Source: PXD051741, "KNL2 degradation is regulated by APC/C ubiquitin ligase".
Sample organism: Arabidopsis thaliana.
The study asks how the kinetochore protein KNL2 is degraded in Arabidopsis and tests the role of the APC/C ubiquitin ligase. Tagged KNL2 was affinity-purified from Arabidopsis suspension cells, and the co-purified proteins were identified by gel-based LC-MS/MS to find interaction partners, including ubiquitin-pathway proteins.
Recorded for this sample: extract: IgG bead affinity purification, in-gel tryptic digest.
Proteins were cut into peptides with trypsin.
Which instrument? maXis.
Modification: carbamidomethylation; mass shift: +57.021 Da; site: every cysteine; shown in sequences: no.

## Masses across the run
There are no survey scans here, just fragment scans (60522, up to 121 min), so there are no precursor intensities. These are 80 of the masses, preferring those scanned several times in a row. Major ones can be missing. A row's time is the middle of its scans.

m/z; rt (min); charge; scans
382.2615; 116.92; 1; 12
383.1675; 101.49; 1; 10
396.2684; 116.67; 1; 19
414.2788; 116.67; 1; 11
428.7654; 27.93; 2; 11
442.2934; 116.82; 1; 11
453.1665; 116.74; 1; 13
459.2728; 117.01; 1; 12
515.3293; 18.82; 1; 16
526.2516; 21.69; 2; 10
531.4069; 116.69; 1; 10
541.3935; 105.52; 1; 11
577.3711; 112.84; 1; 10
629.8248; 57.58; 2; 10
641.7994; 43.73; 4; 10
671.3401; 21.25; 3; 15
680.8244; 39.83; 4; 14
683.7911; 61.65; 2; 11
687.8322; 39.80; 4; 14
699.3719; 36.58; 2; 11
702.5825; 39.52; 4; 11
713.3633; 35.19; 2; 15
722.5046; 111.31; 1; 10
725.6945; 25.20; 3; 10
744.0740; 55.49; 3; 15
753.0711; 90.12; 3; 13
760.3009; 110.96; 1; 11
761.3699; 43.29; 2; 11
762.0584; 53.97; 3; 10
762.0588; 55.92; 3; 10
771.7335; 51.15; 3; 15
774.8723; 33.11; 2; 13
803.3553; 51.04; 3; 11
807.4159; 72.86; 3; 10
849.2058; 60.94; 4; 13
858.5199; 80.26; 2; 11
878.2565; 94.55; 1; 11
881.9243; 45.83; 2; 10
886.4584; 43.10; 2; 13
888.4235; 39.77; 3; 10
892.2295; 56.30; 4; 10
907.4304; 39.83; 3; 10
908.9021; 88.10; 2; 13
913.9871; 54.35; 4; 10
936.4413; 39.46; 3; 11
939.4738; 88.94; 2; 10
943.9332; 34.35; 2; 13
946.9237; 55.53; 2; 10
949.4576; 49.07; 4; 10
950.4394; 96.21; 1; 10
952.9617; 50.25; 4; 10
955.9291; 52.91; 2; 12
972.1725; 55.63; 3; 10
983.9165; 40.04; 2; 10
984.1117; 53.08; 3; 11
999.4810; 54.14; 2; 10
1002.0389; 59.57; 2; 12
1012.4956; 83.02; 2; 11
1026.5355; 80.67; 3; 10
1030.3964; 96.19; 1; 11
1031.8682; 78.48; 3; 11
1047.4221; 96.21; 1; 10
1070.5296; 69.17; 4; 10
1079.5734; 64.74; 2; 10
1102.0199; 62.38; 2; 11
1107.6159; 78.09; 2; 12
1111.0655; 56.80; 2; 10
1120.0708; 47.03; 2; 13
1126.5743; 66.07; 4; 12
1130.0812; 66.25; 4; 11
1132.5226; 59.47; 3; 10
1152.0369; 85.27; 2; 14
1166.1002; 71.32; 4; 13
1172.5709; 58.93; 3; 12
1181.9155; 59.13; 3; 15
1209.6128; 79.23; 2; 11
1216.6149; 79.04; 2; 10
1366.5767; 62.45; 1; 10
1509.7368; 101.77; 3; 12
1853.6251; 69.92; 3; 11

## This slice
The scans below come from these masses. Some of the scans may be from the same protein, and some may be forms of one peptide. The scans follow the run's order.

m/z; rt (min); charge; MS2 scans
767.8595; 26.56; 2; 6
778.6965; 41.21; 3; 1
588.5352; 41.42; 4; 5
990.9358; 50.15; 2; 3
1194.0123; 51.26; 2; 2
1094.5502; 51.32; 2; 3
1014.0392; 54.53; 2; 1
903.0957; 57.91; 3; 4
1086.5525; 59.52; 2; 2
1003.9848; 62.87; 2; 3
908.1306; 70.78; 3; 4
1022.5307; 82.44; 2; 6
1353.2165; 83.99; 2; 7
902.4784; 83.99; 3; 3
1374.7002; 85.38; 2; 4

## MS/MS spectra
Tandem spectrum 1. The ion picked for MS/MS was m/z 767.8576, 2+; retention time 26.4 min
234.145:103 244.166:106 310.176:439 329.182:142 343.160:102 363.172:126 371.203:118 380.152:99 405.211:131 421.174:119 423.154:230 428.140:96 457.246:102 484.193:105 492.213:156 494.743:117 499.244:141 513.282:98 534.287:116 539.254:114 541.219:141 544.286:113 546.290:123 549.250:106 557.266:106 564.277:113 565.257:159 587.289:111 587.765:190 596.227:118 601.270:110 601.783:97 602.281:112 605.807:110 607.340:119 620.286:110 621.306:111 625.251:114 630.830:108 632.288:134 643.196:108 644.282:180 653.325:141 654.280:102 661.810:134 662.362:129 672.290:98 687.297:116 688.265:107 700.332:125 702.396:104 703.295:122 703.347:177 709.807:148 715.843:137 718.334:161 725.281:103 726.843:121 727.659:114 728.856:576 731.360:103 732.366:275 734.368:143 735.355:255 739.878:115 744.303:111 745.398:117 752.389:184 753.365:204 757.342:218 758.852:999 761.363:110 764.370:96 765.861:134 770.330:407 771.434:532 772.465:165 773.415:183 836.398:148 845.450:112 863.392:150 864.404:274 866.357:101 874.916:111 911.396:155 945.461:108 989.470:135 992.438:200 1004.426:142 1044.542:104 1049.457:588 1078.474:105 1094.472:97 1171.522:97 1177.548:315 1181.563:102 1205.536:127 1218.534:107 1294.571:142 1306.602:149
First choice: EVEKGEYNEFYK
Assignment confidence: very strong
What each peak is:
ion	m/z
y2	310.176
y3	457.246
y5	700.332
y11 2+	703.347
precursor-H2O 2+	758.852
y6	863.392
y7	992.438
y8	1049.457
b9	1078.474
y9	1177.548
y10	1306.602

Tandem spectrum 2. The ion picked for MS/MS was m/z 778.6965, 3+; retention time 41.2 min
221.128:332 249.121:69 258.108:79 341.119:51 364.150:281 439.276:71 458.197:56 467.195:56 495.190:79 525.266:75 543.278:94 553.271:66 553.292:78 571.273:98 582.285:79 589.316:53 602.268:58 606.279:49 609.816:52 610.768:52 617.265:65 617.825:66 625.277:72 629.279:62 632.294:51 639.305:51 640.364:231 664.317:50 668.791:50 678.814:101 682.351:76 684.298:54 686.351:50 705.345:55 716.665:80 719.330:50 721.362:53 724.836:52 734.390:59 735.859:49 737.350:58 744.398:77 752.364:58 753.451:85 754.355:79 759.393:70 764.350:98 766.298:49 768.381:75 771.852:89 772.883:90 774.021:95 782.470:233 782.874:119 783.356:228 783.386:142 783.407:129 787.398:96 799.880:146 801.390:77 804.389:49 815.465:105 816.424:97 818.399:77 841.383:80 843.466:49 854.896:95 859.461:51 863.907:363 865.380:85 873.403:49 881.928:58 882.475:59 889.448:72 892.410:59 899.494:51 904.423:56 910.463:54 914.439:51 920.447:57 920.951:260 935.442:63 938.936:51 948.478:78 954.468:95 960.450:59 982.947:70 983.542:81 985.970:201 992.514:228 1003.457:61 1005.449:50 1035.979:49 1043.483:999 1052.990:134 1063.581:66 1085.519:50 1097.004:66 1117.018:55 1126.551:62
First choice: TFDMIQEISESENKEDYKK
Assignment confidence: very strong
What each peak is:
ion	m/z
a2	221.128
b2	249.121
b3	364.150
a4	467.195
b4	495.190
y4	553.292
y11 2+	678.814
y13 2+	799.880
y14-H2O 2+	854.896
y14 2+	863.907
b7	865.380
y15 2+	920.447
b8-H2O	960.450
y16 2+	985.970
y17 2+	1043.483
y18 2+	1117.018

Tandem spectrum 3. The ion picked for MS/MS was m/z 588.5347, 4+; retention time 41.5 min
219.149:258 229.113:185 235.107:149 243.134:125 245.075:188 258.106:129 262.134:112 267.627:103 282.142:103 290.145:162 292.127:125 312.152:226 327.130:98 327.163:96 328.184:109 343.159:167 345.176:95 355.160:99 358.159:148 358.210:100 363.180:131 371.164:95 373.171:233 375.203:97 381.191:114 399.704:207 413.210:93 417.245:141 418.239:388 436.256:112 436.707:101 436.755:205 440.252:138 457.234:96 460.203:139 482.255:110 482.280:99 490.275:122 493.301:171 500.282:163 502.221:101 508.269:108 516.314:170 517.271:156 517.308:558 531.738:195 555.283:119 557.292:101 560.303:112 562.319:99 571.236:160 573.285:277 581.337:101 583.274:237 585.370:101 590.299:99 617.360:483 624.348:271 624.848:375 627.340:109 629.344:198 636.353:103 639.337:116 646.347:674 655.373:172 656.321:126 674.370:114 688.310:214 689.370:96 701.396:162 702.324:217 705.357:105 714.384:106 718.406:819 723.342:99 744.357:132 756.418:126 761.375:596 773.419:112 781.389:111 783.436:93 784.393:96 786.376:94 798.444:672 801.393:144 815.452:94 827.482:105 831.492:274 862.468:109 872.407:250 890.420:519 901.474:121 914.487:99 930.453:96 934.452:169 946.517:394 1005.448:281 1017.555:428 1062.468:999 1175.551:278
First choice: FVDISKEDLELGDEDEVKDR
Assignment confidence: very strong
What each peak is:
ion	m/z
a2	219.149
y2	290.145
int. SKE-H2O	327.163
int. VDI	328.184
int. SKE	345.176
int. KED-H2O	355.160
int. EDL	358.159
int. KED	373.171
y6 2+	381.191
y3	418.239
y7-H2O 2+	436.707
int. SKED	460.203
y4-NH3	500.282
y4	517.308
y9 2+	531.738
y5	646.347
y6-NH3	744.357
y6	761.375
y7-H2O	872.407
y7	890.420
b8	934.452
y8	1005.448
y9	1062.468
y10	1175.551

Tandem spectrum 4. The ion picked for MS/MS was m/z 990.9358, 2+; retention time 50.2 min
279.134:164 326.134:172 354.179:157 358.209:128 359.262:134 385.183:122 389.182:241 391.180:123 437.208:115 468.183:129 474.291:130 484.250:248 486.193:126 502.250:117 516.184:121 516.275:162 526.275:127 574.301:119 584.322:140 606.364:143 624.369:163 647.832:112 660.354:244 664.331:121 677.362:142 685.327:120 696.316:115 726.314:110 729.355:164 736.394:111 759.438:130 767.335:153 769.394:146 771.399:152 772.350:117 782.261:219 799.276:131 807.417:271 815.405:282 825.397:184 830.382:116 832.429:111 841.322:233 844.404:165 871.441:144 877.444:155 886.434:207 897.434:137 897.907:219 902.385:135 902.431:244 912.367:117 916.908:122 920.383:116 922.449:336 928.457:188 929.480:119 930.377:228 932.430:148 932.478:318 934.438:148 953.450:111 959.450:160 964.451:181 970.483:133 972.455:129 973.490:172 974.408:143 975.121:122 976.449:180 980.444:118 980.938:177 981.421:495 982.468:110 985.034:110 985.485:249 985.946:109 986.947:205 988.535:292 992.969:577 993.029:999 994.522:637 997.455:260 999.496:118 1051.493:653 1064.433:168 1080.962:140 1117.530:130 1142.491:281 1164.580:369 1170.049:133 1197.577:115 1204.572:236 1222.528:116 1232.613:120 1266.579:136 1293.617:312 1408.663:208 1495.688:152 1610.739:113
First choice: EGNANSDEIEDFGEDIVK
Assignment confidence: very strong
What each peak is:
ion	m/z
y3	359.262
b5-H2O	468.183
y4	474.291
b5	486.193
y6	660.354
y12-NH3 2+	696.316
b8-H2O	799.276
y7	807.417
y16 2+	897.907
a9	902.385
b9-H2O	912.367
y8	922.449
b9	930.377
y9	1051.493
y10	1164.580
y11	1293.617
y13	1495.688

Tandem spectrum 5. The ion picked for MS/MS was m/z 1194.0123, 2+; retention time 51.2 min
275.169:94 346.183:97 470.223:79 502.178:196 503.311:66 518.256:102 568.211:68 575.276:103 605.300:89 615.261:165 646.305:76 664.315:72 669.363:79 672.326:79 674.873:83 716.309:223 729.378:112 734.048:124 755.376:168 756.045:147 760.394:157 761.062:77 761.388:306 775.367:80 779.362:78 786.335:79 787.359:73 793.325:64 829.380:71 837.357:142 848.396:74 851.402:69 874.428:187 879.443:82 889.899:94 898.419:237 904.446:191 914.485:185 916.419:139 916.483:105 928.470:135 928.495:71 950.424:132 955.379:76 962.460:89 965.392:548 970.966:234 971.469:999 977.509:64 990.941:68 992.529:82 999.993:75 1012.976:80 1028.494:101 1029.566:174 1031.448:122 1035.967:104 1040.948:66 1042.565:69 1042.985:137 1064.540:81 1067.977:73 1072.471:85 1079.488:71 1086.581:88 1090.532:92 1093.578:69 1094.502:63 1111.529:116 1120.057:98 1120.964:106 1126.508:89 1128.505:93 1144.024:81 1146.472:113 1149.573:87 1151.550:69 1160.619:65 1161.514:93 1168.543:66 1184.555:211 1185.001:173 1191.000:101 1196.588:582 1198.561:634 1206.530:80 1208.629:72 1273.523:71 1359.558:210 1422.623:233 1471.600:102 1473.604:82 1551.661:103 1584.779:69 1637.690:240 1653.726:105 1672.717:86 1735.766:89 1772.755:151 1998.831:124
First choice: NEEELTSLDDYIENM[Oxidation]GENQK
Assignment confidence: very strong
What each peak is:
ion	m/z
y2	275.169
b4	502.178
y4	518.256
y5	575.276
b5	615.261
b6	716.309
b8-H2O	898.419
b8	916.419
y8	965.392
b9	1031.448
y18 2+	1072.471
b10	1146.472
precursor-H2O 2+	1185.001
b12	1422.623
y12	1471.600
b13	1551.661
y14-H2O	1653.726
y15	1772.755
b17	1998.831

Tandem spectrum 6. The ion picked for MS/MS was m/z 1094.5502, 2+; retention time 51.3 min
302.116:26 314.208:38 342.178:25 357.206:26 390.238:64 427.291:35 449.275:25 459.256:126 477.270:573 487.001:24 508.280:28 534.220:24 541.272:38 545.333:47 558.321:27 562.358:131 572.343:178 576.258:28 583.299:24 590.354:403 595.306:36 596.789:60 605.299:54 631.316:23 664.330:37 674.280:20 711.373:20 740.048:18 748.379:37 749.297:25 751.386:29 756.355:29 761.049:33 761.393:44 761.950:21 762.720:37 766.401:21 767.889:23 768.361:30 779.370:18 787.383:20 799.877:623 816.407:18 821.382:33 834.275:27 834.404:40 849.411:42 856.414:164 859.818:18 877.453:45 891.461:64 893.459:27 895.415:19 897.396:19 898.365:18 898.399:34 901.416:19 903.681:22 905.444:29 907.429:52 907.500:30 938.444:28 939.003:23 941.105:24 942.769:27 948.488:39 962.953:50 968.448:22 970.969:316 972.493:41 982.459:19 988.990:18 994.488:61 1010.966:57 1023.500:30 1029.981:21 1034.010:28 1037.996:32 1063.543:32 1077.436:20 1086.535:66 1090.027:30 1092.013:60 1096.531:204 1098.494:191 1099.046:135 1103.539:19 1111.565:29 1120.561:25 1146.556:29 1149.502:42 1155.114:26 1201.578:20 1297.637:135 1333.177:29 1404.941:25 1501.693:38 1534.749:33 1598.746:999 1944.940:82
First choice: SILYIPGM[Oxidation]GPLNNEDVTNPK
Assignment confidence: very strong
What each peak is:
ion	m/z
int. PGM[Oxidation]	302.116
b3	314.208
int. LNN	342.178
int. ILY	390.238
a4	449.275
y4	459.256
b4	477.270
y5	558.321
a5	562.358
b5-H2O	572.343
b5	590.354
y15 2+	799.877
y16 2+	856.414
b8	891.461
b9	948.488
y18 2+	994.488
y12	1297.637
y14	1501.693
y15-CH4SO	1534.749
y15	1598.746
b18	1944.940

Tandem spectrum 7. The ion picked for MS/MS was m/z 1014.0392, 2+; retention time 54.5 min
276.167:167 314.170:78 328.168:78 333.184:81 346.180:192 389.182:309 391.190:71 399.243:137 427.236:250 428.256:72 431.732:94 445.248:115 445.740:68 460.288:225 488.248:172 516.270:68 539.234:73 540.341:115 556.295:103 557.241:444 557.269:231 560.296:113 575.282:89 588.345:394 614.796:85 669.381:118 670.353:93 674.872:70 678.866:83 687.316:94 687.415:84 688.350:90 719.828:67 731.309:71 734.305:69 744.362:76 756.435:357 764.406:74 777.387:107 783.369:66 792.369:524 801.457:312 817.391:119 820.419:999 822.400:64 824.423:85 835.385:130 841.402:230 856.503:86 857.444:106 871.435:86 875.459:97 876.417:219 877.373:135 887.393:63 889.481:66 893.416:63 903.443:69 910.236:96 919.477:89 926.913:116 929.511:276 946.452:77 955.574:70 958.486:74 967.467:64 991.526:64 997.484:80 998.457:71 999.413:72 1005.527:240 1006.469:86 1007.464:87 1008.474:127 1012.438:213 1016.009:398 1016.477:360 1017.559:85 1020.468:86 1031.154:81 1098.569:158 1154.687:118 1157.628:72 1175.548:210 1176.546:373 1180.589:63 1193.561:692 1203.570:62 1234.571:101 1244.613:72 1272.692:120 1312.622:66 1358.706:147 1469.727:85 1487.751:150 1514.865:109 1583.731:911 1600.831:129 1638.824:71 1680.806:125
First choice: LAEILESDNLQNVQALTR
Assignment confidence: very strong
What each peak is:
ion	m/z
y2	276.167
b3	314.170
y4	460.288
b5	540.341
y5	588.345
b6	669.381
y6	687.415
y13 2+	744.362
y7	801.457
y15 2+	857.444
b8	871.435
y8	929.511
b9-H2O	967.467
precursor-NH3 2+	1005.527
b10	1098.569
y12	1358.706
y13-H2O	1469.727
y13	1487.751
y14	1600.831
b15	1638.824
Probably mixed in: LMTVPSDSTTGSSGNWLFK [z=2] - b3 346.180, b4 445.248, y6 764.406, y15 1583.731

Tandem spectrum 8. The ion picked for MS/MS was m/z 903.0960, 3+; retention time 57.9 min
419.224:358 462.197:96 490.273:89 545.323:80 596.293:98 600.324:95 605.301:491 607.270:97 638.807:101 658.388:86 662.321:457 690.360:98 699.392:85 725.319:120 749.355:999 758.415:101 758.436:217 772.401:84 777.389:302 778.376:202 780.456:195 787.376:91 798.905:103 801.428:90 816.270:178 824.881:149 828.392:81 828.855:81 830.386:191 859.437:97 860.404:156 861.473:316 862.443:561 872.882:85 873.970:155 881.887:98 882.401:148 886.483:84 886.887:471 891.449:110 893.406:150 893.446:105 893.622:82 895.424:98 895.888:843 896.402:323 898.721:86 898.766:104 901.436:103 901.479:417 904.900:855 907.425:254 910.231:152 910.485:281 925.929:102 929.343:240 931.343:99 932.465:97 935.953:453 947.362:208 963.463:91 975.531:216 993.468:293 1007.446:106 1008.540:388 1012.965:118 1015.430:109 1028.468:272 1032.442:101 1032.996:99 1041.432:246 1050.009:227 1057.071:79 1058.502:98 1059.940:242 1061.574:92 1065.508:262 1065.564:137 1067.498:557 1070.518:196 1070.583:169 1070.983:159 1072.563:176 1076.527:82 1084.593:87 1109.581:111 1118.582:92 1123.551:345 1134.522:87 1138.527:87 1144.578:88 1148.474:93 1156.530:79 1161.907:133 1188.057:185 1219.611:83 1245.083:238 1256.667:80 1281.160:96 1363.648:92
First choice: AFNEFLDPLAHTHFTTEGEVEFR
Assignment confidence: strong
What each peak is:
ion	m/z
b4	462.197
y16 2+	935.953
y17 2+	993.468
y18 2+	1050.009
y9	1067.498
b19-NH3 2+	1070.983
y19 2+	1123.551
y20 2+	1188.057
y21 2+	1245.083

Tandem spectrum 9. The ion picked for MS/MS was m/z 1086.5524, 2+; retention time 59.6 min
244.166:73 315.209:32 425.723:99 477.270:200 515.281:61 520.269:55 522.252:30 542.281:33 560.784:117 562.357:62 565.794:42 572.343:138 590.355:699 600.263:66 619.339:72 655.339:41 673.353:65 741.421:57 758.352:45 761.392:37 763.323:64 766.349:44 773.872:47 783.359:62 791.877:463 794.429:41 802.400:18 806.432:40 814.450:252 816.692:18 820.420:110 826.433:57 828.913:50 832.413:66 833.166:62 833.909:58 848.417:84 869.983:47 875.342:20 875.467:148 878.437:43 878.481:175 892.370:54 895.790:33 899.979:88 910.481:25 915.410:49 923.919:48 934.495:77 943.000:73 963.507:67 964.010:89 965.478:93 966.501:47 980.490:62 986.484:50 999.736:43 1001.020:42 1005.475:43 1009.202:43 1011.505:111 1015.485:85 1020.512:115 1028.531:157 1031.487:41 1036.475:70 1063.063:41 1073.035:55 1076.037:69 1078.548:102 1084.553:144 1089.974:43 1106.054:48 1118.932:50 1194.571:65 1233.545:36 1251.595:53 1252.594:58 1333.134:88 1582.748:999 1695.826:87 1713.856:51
Compared with scan 6, this peptide measures about 16.00 Da lighter. The peaks in common include that scan's b4 and b5. Moved by the same mass, divided by the ion's charge: scan 6's b8 to 875.467, y15 to 1582.748, y15 2+ to 791.877, y16 2+ to 848.417, y18 2+ to 986.484.
First choice: SILYIPGMGPLNNEDVTNPK
Assignment confidence: strong
What each peak is:
ion	m/z
y2	244.166
b4	477.270
a5	562.357
b5-H2O	572.343
b5	590.355
y6-H2O	655.339
y6	673.353
y15-NH3 2+	783.359
y15 2+	791.877
y7	802.400
y16 2+	848.417
b8	875.467
y18 2+	986.484
y15	1582.748
y16	1695.826
b16	1713.856

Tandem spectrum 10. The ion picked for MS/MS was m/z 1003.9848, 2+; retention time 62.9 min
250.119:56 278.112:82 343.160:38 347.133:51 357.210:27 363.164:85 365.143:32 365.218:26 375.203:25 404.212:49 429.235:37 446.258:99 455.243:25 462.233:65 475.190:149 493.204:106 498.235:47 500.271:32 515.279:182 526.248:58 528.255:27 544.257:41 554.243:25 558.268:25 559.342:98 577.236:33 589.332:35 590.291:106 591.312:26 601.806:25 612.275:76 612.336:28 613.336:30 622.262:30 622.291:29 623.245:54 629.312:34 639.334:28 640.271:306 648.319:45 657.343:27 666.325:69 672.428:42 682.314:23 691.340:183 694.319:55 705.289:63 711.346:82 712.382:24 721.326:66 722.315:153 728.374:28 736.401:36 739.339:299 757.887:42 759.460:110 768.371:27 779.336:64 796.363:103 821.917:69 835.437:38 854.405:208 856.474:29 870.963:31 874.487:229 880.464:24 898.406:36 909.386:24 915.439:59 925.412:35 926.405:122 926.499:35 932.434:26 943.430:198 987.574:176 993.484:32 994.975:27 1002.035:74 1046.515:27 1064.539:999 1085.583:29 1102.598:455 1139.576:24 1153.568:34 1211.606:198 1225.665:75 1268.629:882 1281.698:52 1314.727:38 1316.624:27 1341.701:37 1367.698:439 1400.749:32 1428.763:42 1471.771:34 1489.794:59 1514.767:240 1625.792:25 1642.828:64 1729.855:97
First choice: NYSQFVGFPIYTWQEK
Assignment confidence: very strong
What each peak is:
ion	m/z
a2	250.119
b2	278.112
b3-H2O	347.133
int. SQF	363.164
b3	365.143
int. QFV	375.203
y3	404.212
int. SQFV	462.233
b4-H2O	475.190
b4	493.204
y4	590.291
a5	612.275
b5-H2O	622.262
b5-NH3	623.245
b5	640.271
y5	691.340
a6	711.346
b6-H2O	721.326
b6-NH3	722.315
b6	739.339
y12 2+	757.887
a7	768.371
b7-NH3	779.336
b7	796.363
y13 2+	821.917
y6	854.405
a8	915.439
b8-H2O	925.412
b8-NH3	926.405
b8	943.430
precursor-H2O 2+	994.975
y8	1064.539
b10	1153.568
y9	1211.606
y10	1268.629
b11	1316.624
y11	1367.698
y12	1514.767
y13-NH3	1625.792
y13	1642.828
y14	1729.855

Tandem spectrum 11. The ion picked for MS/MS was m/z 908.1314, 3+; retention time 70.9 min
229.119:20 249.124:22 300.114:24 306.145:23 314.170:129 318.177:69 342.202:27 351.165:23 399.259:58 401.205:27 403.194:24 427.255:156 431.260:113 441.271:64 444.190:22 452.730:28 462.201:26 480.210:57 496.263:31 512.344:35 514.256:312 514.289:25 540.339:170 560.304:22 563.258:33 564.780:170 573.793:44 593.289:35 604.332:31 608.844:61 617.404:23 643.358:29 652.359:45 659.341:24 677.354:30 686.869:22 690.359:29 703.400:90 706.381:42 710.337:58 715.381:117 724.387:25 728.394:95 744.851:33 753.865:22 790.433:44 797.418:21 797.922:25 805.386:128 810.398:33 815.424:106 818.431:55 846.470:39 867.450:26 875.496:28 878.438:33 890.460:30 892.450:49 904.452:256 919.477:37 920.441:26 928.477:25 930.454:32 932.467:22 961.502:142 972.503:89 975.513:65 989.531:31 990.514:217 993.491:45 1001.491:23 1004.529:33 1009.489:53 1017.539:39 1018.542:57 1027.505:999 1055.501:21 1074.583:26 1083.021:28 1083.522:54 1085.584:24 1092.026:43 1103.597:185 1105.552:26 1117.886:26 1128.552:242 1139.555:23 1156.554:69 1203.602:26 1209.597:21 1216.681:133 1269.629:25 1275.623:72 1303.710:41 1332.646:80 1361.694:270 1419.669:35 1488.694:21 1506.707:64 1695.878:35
First choice: VVDLLYDTAIISSGFTPDSPAELGNK
Assignment confidence: very strong
What each peak is:
ion	m/z
int. DL	229.119
int. FT	249.124
int. GFT	306.145
b3	314.170
y3	318.177
int. DLL	342.202
a4	399.259
int. DTAI	401.205
int. GFTP	403.194
b4	427.255
y4	431.260
int. VDLL	441.271
a5	512.344
y10 2+	514.256
b5	540.339
y5	560.304
y11 2+	564.780
b6	703.400
y14 2+	710.337
y7	728.394
y15-H2O 2+	744.851
a7	790.433
y8-H2O	797.418
y16 2+	810.398
y8	815.424
b7	818.431
b8	919.477
y9	930.454
b9-H2O	972.503
b9	990.514
y20-H2O 2+	1001.491
y10-H2O	1009.489
y10	1027.505
y21-H2O 2+	1083.021
y21-NH3 2+	1083.522
b10-H2O	1085.584
y21 2+	1092.026
b10	1103.597
y11	1128.552
y22-H2O 2+	1139.555
b11	1216.681
y12	1275.623
b12	1303.710
y13	1332.646
precursor 2+	1361.694
y14	1419.669
y15-H2O	1488.694
y15	1506.707
b16	1695.878

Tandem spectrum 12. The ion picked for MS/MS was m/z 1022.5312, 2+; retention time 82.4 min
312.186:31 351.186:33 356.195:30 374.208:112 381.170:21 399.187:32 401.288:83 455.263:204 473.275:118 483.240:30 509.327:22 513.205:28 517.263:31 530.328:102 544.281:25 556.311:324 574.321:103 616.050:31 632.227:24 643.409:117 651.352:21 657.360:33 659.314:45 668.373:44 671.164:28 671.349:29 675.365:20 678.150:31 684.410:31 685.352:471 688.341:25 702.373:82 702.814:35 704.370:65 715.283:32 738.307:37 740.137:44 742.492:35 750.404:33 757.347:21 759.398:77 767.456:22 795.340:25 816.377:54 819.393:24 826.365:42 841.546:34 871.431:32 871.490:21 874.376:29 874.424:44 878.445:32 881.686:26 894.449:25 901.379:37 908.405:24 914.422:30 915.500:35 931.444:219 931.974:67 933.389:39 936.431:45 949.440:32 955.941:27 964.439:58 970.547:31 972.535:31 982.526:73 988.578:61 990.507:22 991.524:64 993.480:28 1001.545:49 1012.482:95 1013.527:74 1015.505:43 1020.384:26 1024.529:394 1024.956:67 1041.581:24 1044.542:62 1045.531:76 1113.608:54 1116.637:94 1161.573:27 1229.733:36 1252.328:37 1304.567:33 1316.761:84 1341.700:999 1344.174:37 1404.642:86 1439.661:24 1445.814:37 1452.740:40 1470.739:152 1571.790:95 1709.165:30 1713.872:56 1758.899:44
First choice: [Delta:H(2)C(2)]-FLSVTEPSLLGDGGDLEIR
Assignment confidence: strong
What each peak is:
ion	m/z
b3-H2O	356.195
b3	374.208
b4-H2O	455.263
b4	473.275
y4	530.328
b5-H2O	556.311
b5	574.321
y13 2+	671.349
b6-H2O	685.352
y6	702.373
y7	759.398
y8	874.424
y9-NH3	914.422
y9	931.444
b9-H2O	982.526
precursor-H2O 2+	1013.527
b10	1113.608
y13	1341.700
y14-H2O	1452.740
y14	1470.739
y15	1571.790

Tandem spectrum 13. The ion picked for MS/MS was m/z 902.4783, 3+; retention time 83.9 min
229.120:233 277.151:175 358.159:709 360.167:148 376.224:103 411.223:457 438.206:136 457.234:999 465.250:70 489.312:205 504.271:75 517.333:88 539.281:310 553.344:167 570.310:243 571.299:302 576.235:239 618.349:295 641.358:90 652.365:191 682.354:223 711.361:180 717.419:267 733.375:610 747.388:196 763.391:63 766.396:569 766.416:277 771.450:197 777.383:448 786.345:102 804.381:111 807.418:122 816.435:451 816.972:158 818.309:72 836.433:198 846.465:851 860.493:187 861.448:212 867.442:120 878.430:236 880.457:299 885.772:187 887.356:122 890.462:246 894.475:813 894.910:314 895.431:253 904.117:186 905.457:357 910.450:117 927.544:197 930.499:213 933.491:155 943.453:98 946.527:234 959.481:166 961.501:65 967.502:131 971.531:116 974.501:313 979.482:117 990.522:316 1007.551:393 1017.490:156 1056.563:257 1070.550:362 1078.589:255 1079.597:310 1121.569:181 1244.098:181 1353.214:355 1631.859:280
First choice: DIEVLYLVEPIDEVAIQNLQTYK
Assignment confidence: very strong
What each peak is:
ion	m/z
b2	229.120
b3	358.159
int. VLY	376.224
y3	411.223
b4	457.234
y8 2+	504.271
y4	539.281
b5	570.310
y5	652.365
y12 2+	711.361
b6	733.375
y6	766.416
y14-H2O 2+	807.418
y14 2+	816.435
b7	846.465
y7	894.475
y16 2+	930.499
y8-NH3	990.522
y8	1007.551
b9-H2O	1056.563
y9	1078.589
y9 M+1	1079.597
precursor 2+	1353.214
y14	1631.859

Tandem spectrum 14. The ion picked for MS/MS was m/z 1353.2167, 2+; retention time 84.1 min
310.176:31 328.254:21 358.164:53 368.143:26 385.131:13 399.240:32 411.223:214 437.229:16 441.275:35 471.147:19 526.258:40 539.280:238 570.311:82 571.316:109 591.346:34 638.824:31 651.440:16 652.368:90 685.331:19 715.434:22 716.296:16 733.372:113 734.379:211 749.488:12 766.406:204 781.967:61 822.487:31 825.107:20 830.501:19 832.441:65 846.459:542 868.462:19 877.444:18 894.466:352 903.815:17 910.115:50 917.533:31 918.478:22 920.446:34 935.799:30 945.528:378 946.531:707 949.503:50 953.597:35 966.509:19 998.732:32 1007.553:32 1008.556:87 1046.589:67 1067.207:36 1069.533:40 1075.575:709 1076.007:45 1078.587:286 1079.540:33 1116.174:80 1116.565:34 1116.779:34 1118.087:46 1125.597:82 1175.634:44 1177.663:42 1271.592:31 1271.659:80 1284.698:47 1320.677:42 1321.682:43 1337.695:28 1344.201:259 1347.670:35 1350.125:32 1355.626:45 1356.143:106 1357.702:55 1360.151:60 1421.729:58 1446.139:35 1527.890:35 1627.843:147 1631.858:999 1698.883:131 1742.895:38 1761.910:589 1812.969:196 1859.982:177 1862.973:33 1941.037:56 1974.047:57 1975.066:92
The same neutral mass as scan 13, in a different charge state and at about the same time. Shared peaks include scan 13's y3, y4, y5, y6, y7, y8, y9 and y14.
First choice: DIEVLYLVEPIDEVAIQNLQTYK
Assignment confidence: very strong
What each peak is:
ion	m/z
y2	310.176
b3	358.164
y3	411.223
y4	539.280
b5	570.311
y5	652.368
b6	733.372
y6	766.406
b7	846.459
y7-NH3	877.444
y7	894.466
a8	917.533
b8	945.528
y8	1007.553
y9	1078.587
y10	1177.663
b11	1284.698
precursor-H2O 2+	1344.201
y12	1421.729
b14	1627.843
y14	1631.858
b15	1698.883
y15-H2O	1742.895
y16	1859.982

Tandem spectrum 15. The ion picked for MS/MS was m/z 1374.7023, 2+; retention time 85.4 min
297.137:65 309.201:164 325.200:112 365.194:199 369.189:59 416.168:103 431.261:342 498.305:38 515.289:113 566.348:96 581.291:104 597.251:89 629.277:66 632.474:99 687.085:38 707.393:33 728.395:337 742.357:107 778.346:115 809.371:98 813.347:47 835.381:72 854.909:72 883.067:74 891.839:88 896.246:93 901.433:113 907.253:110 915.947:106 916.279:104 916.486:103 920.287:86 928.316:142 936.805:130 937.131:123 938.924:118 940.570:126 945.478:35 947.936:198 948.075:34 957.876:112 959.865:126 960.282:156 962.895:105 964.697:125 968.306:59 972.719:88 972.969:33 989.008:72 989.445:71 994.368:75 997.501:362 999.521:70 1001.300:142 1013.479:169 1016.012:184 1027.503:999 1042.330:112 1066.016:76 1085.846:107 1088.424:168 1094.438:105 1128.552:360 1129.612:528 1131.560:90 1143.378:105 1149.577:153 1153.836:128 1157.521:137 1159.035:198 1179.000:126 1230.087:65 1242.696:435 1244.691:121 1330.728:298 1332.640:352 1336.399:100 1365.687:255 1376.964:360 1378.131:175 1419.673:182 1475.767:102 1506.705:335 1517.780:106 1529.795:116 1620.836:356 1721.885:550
First choice: [Delta:H(2)C(2)]-VVDLLYDTAIISSGFTPDSPAELGNK
Assignment confidence: weak
What each peak is:
ion	m/z
y4	431.261
b5	566.348
int. PDSPAE	597.251
y7	728.395
y10	1027.503
y11	1128.552
b10	1129.612
b11	1242.696
y13	1332.640
precursor-H2O 2+	1365.687
y14	1419.673
y15	1506.705
b15	1620.836
b16	1721.885

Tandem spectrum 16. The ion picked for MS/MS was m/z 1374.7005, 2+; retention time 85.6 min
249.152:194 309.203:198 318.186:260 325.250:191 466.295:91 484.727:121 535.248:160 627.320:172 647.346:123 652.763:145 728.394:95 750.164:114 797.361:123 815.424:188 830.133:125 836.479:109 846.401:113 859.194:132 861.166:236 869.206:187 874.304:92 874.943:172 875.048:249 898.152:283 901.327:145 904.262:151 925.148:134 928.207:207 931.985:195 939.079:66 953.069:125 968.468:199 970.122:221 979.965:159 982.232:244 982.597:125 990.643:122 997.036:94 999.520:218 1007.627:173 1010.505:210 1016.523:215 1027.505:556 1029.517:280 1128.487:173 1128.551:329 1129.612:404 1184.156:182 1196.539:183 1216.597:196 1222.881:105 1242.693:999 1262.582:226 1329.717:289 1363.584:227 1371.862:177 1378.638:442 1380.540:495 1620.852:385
First choice: [Delta:H(2)C(2)]-VVDLLYDTAIISSGFTPDSPAELGNK
Assignment confidence: very weak
What each peak is:
ion	m/z
y7	728.394
y8	815.424
y20 2+	1010.505
b9	1016.523
y10	1027.505
y11	1128.551
b10	1129.612
b11	1242.693
b12	1329.717
b15	1620.852

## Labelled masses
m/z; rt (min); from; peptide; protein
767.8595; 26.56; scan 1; EVEKGEYNEFYK; HSP90-5
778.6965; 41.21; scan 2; TFDMIQEISESENKEDYKK; HSP90-5
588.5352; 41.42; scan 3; FVDISKEDLELGDEDEVKDR; HSP90-5
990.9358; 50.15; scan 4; EGNANSDEIEDFGEDIVK; URT1
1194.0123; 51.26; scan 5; NEEELTSLDDYIENM[Oxidation]GENQK; HSP90-5
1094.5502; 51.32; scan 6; SILYIPGM[Oxidation]GPLNNEDVTNPK; HSP90-5
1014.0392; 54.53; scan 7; LAEILESDNLQNVQALTR; URT1
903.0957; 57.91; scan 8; AFNEFLDPLAHTHFTTEGEVEFR; HSP90-5
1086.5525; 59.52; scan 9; SILYIPGMGPLNNEDVTNPK; HSP90-5
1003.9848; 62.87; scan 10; NYSQFVGFPIYTWQEK; HSP90-5
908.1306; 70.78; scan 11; VVDLLYDTAIISSGFTPDSPAELGNK; HSP90-5
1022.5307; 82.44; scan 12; [Delta:H(2)C(2)]-FLSVTEPSLLGDGGDLEIR; HSP90-5
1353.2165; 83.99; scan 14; DIEVLYLVEPIDEVAIQNLQTYK; HSP90-5
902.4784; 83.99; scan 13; DIEVLYLVEPIDEVAIQNLQTYK; HSP90-5
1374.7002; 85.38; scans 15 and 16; [Delta:H(2)C(2)]-VVDLLYDTAIISSGFTPDSPAELGNK (only a guess); HSP90-5, if the peptide is right

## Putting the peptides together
- Scans 1, 2, 3, 5, 6, 8, 9, 10, 11, 12, 13 and 14: 10 peptides of Heat shock protein 90-5, chloroplastic (HSP90-5, Q9SIF2). These scans cover residues 120-138, 277-292, 342-353, 355-397, 461-479, 513-532, 558-580, 584-603 and 703-728 of its 780 residues. Scans 15 and 16 may belong here too.
- Scans 4 and 7: 2 peptides of UTP:RNA uridylyltransferase 1 (URT1, O64642). These scans cover residues 359-376 and 512-529 of its 764 residues.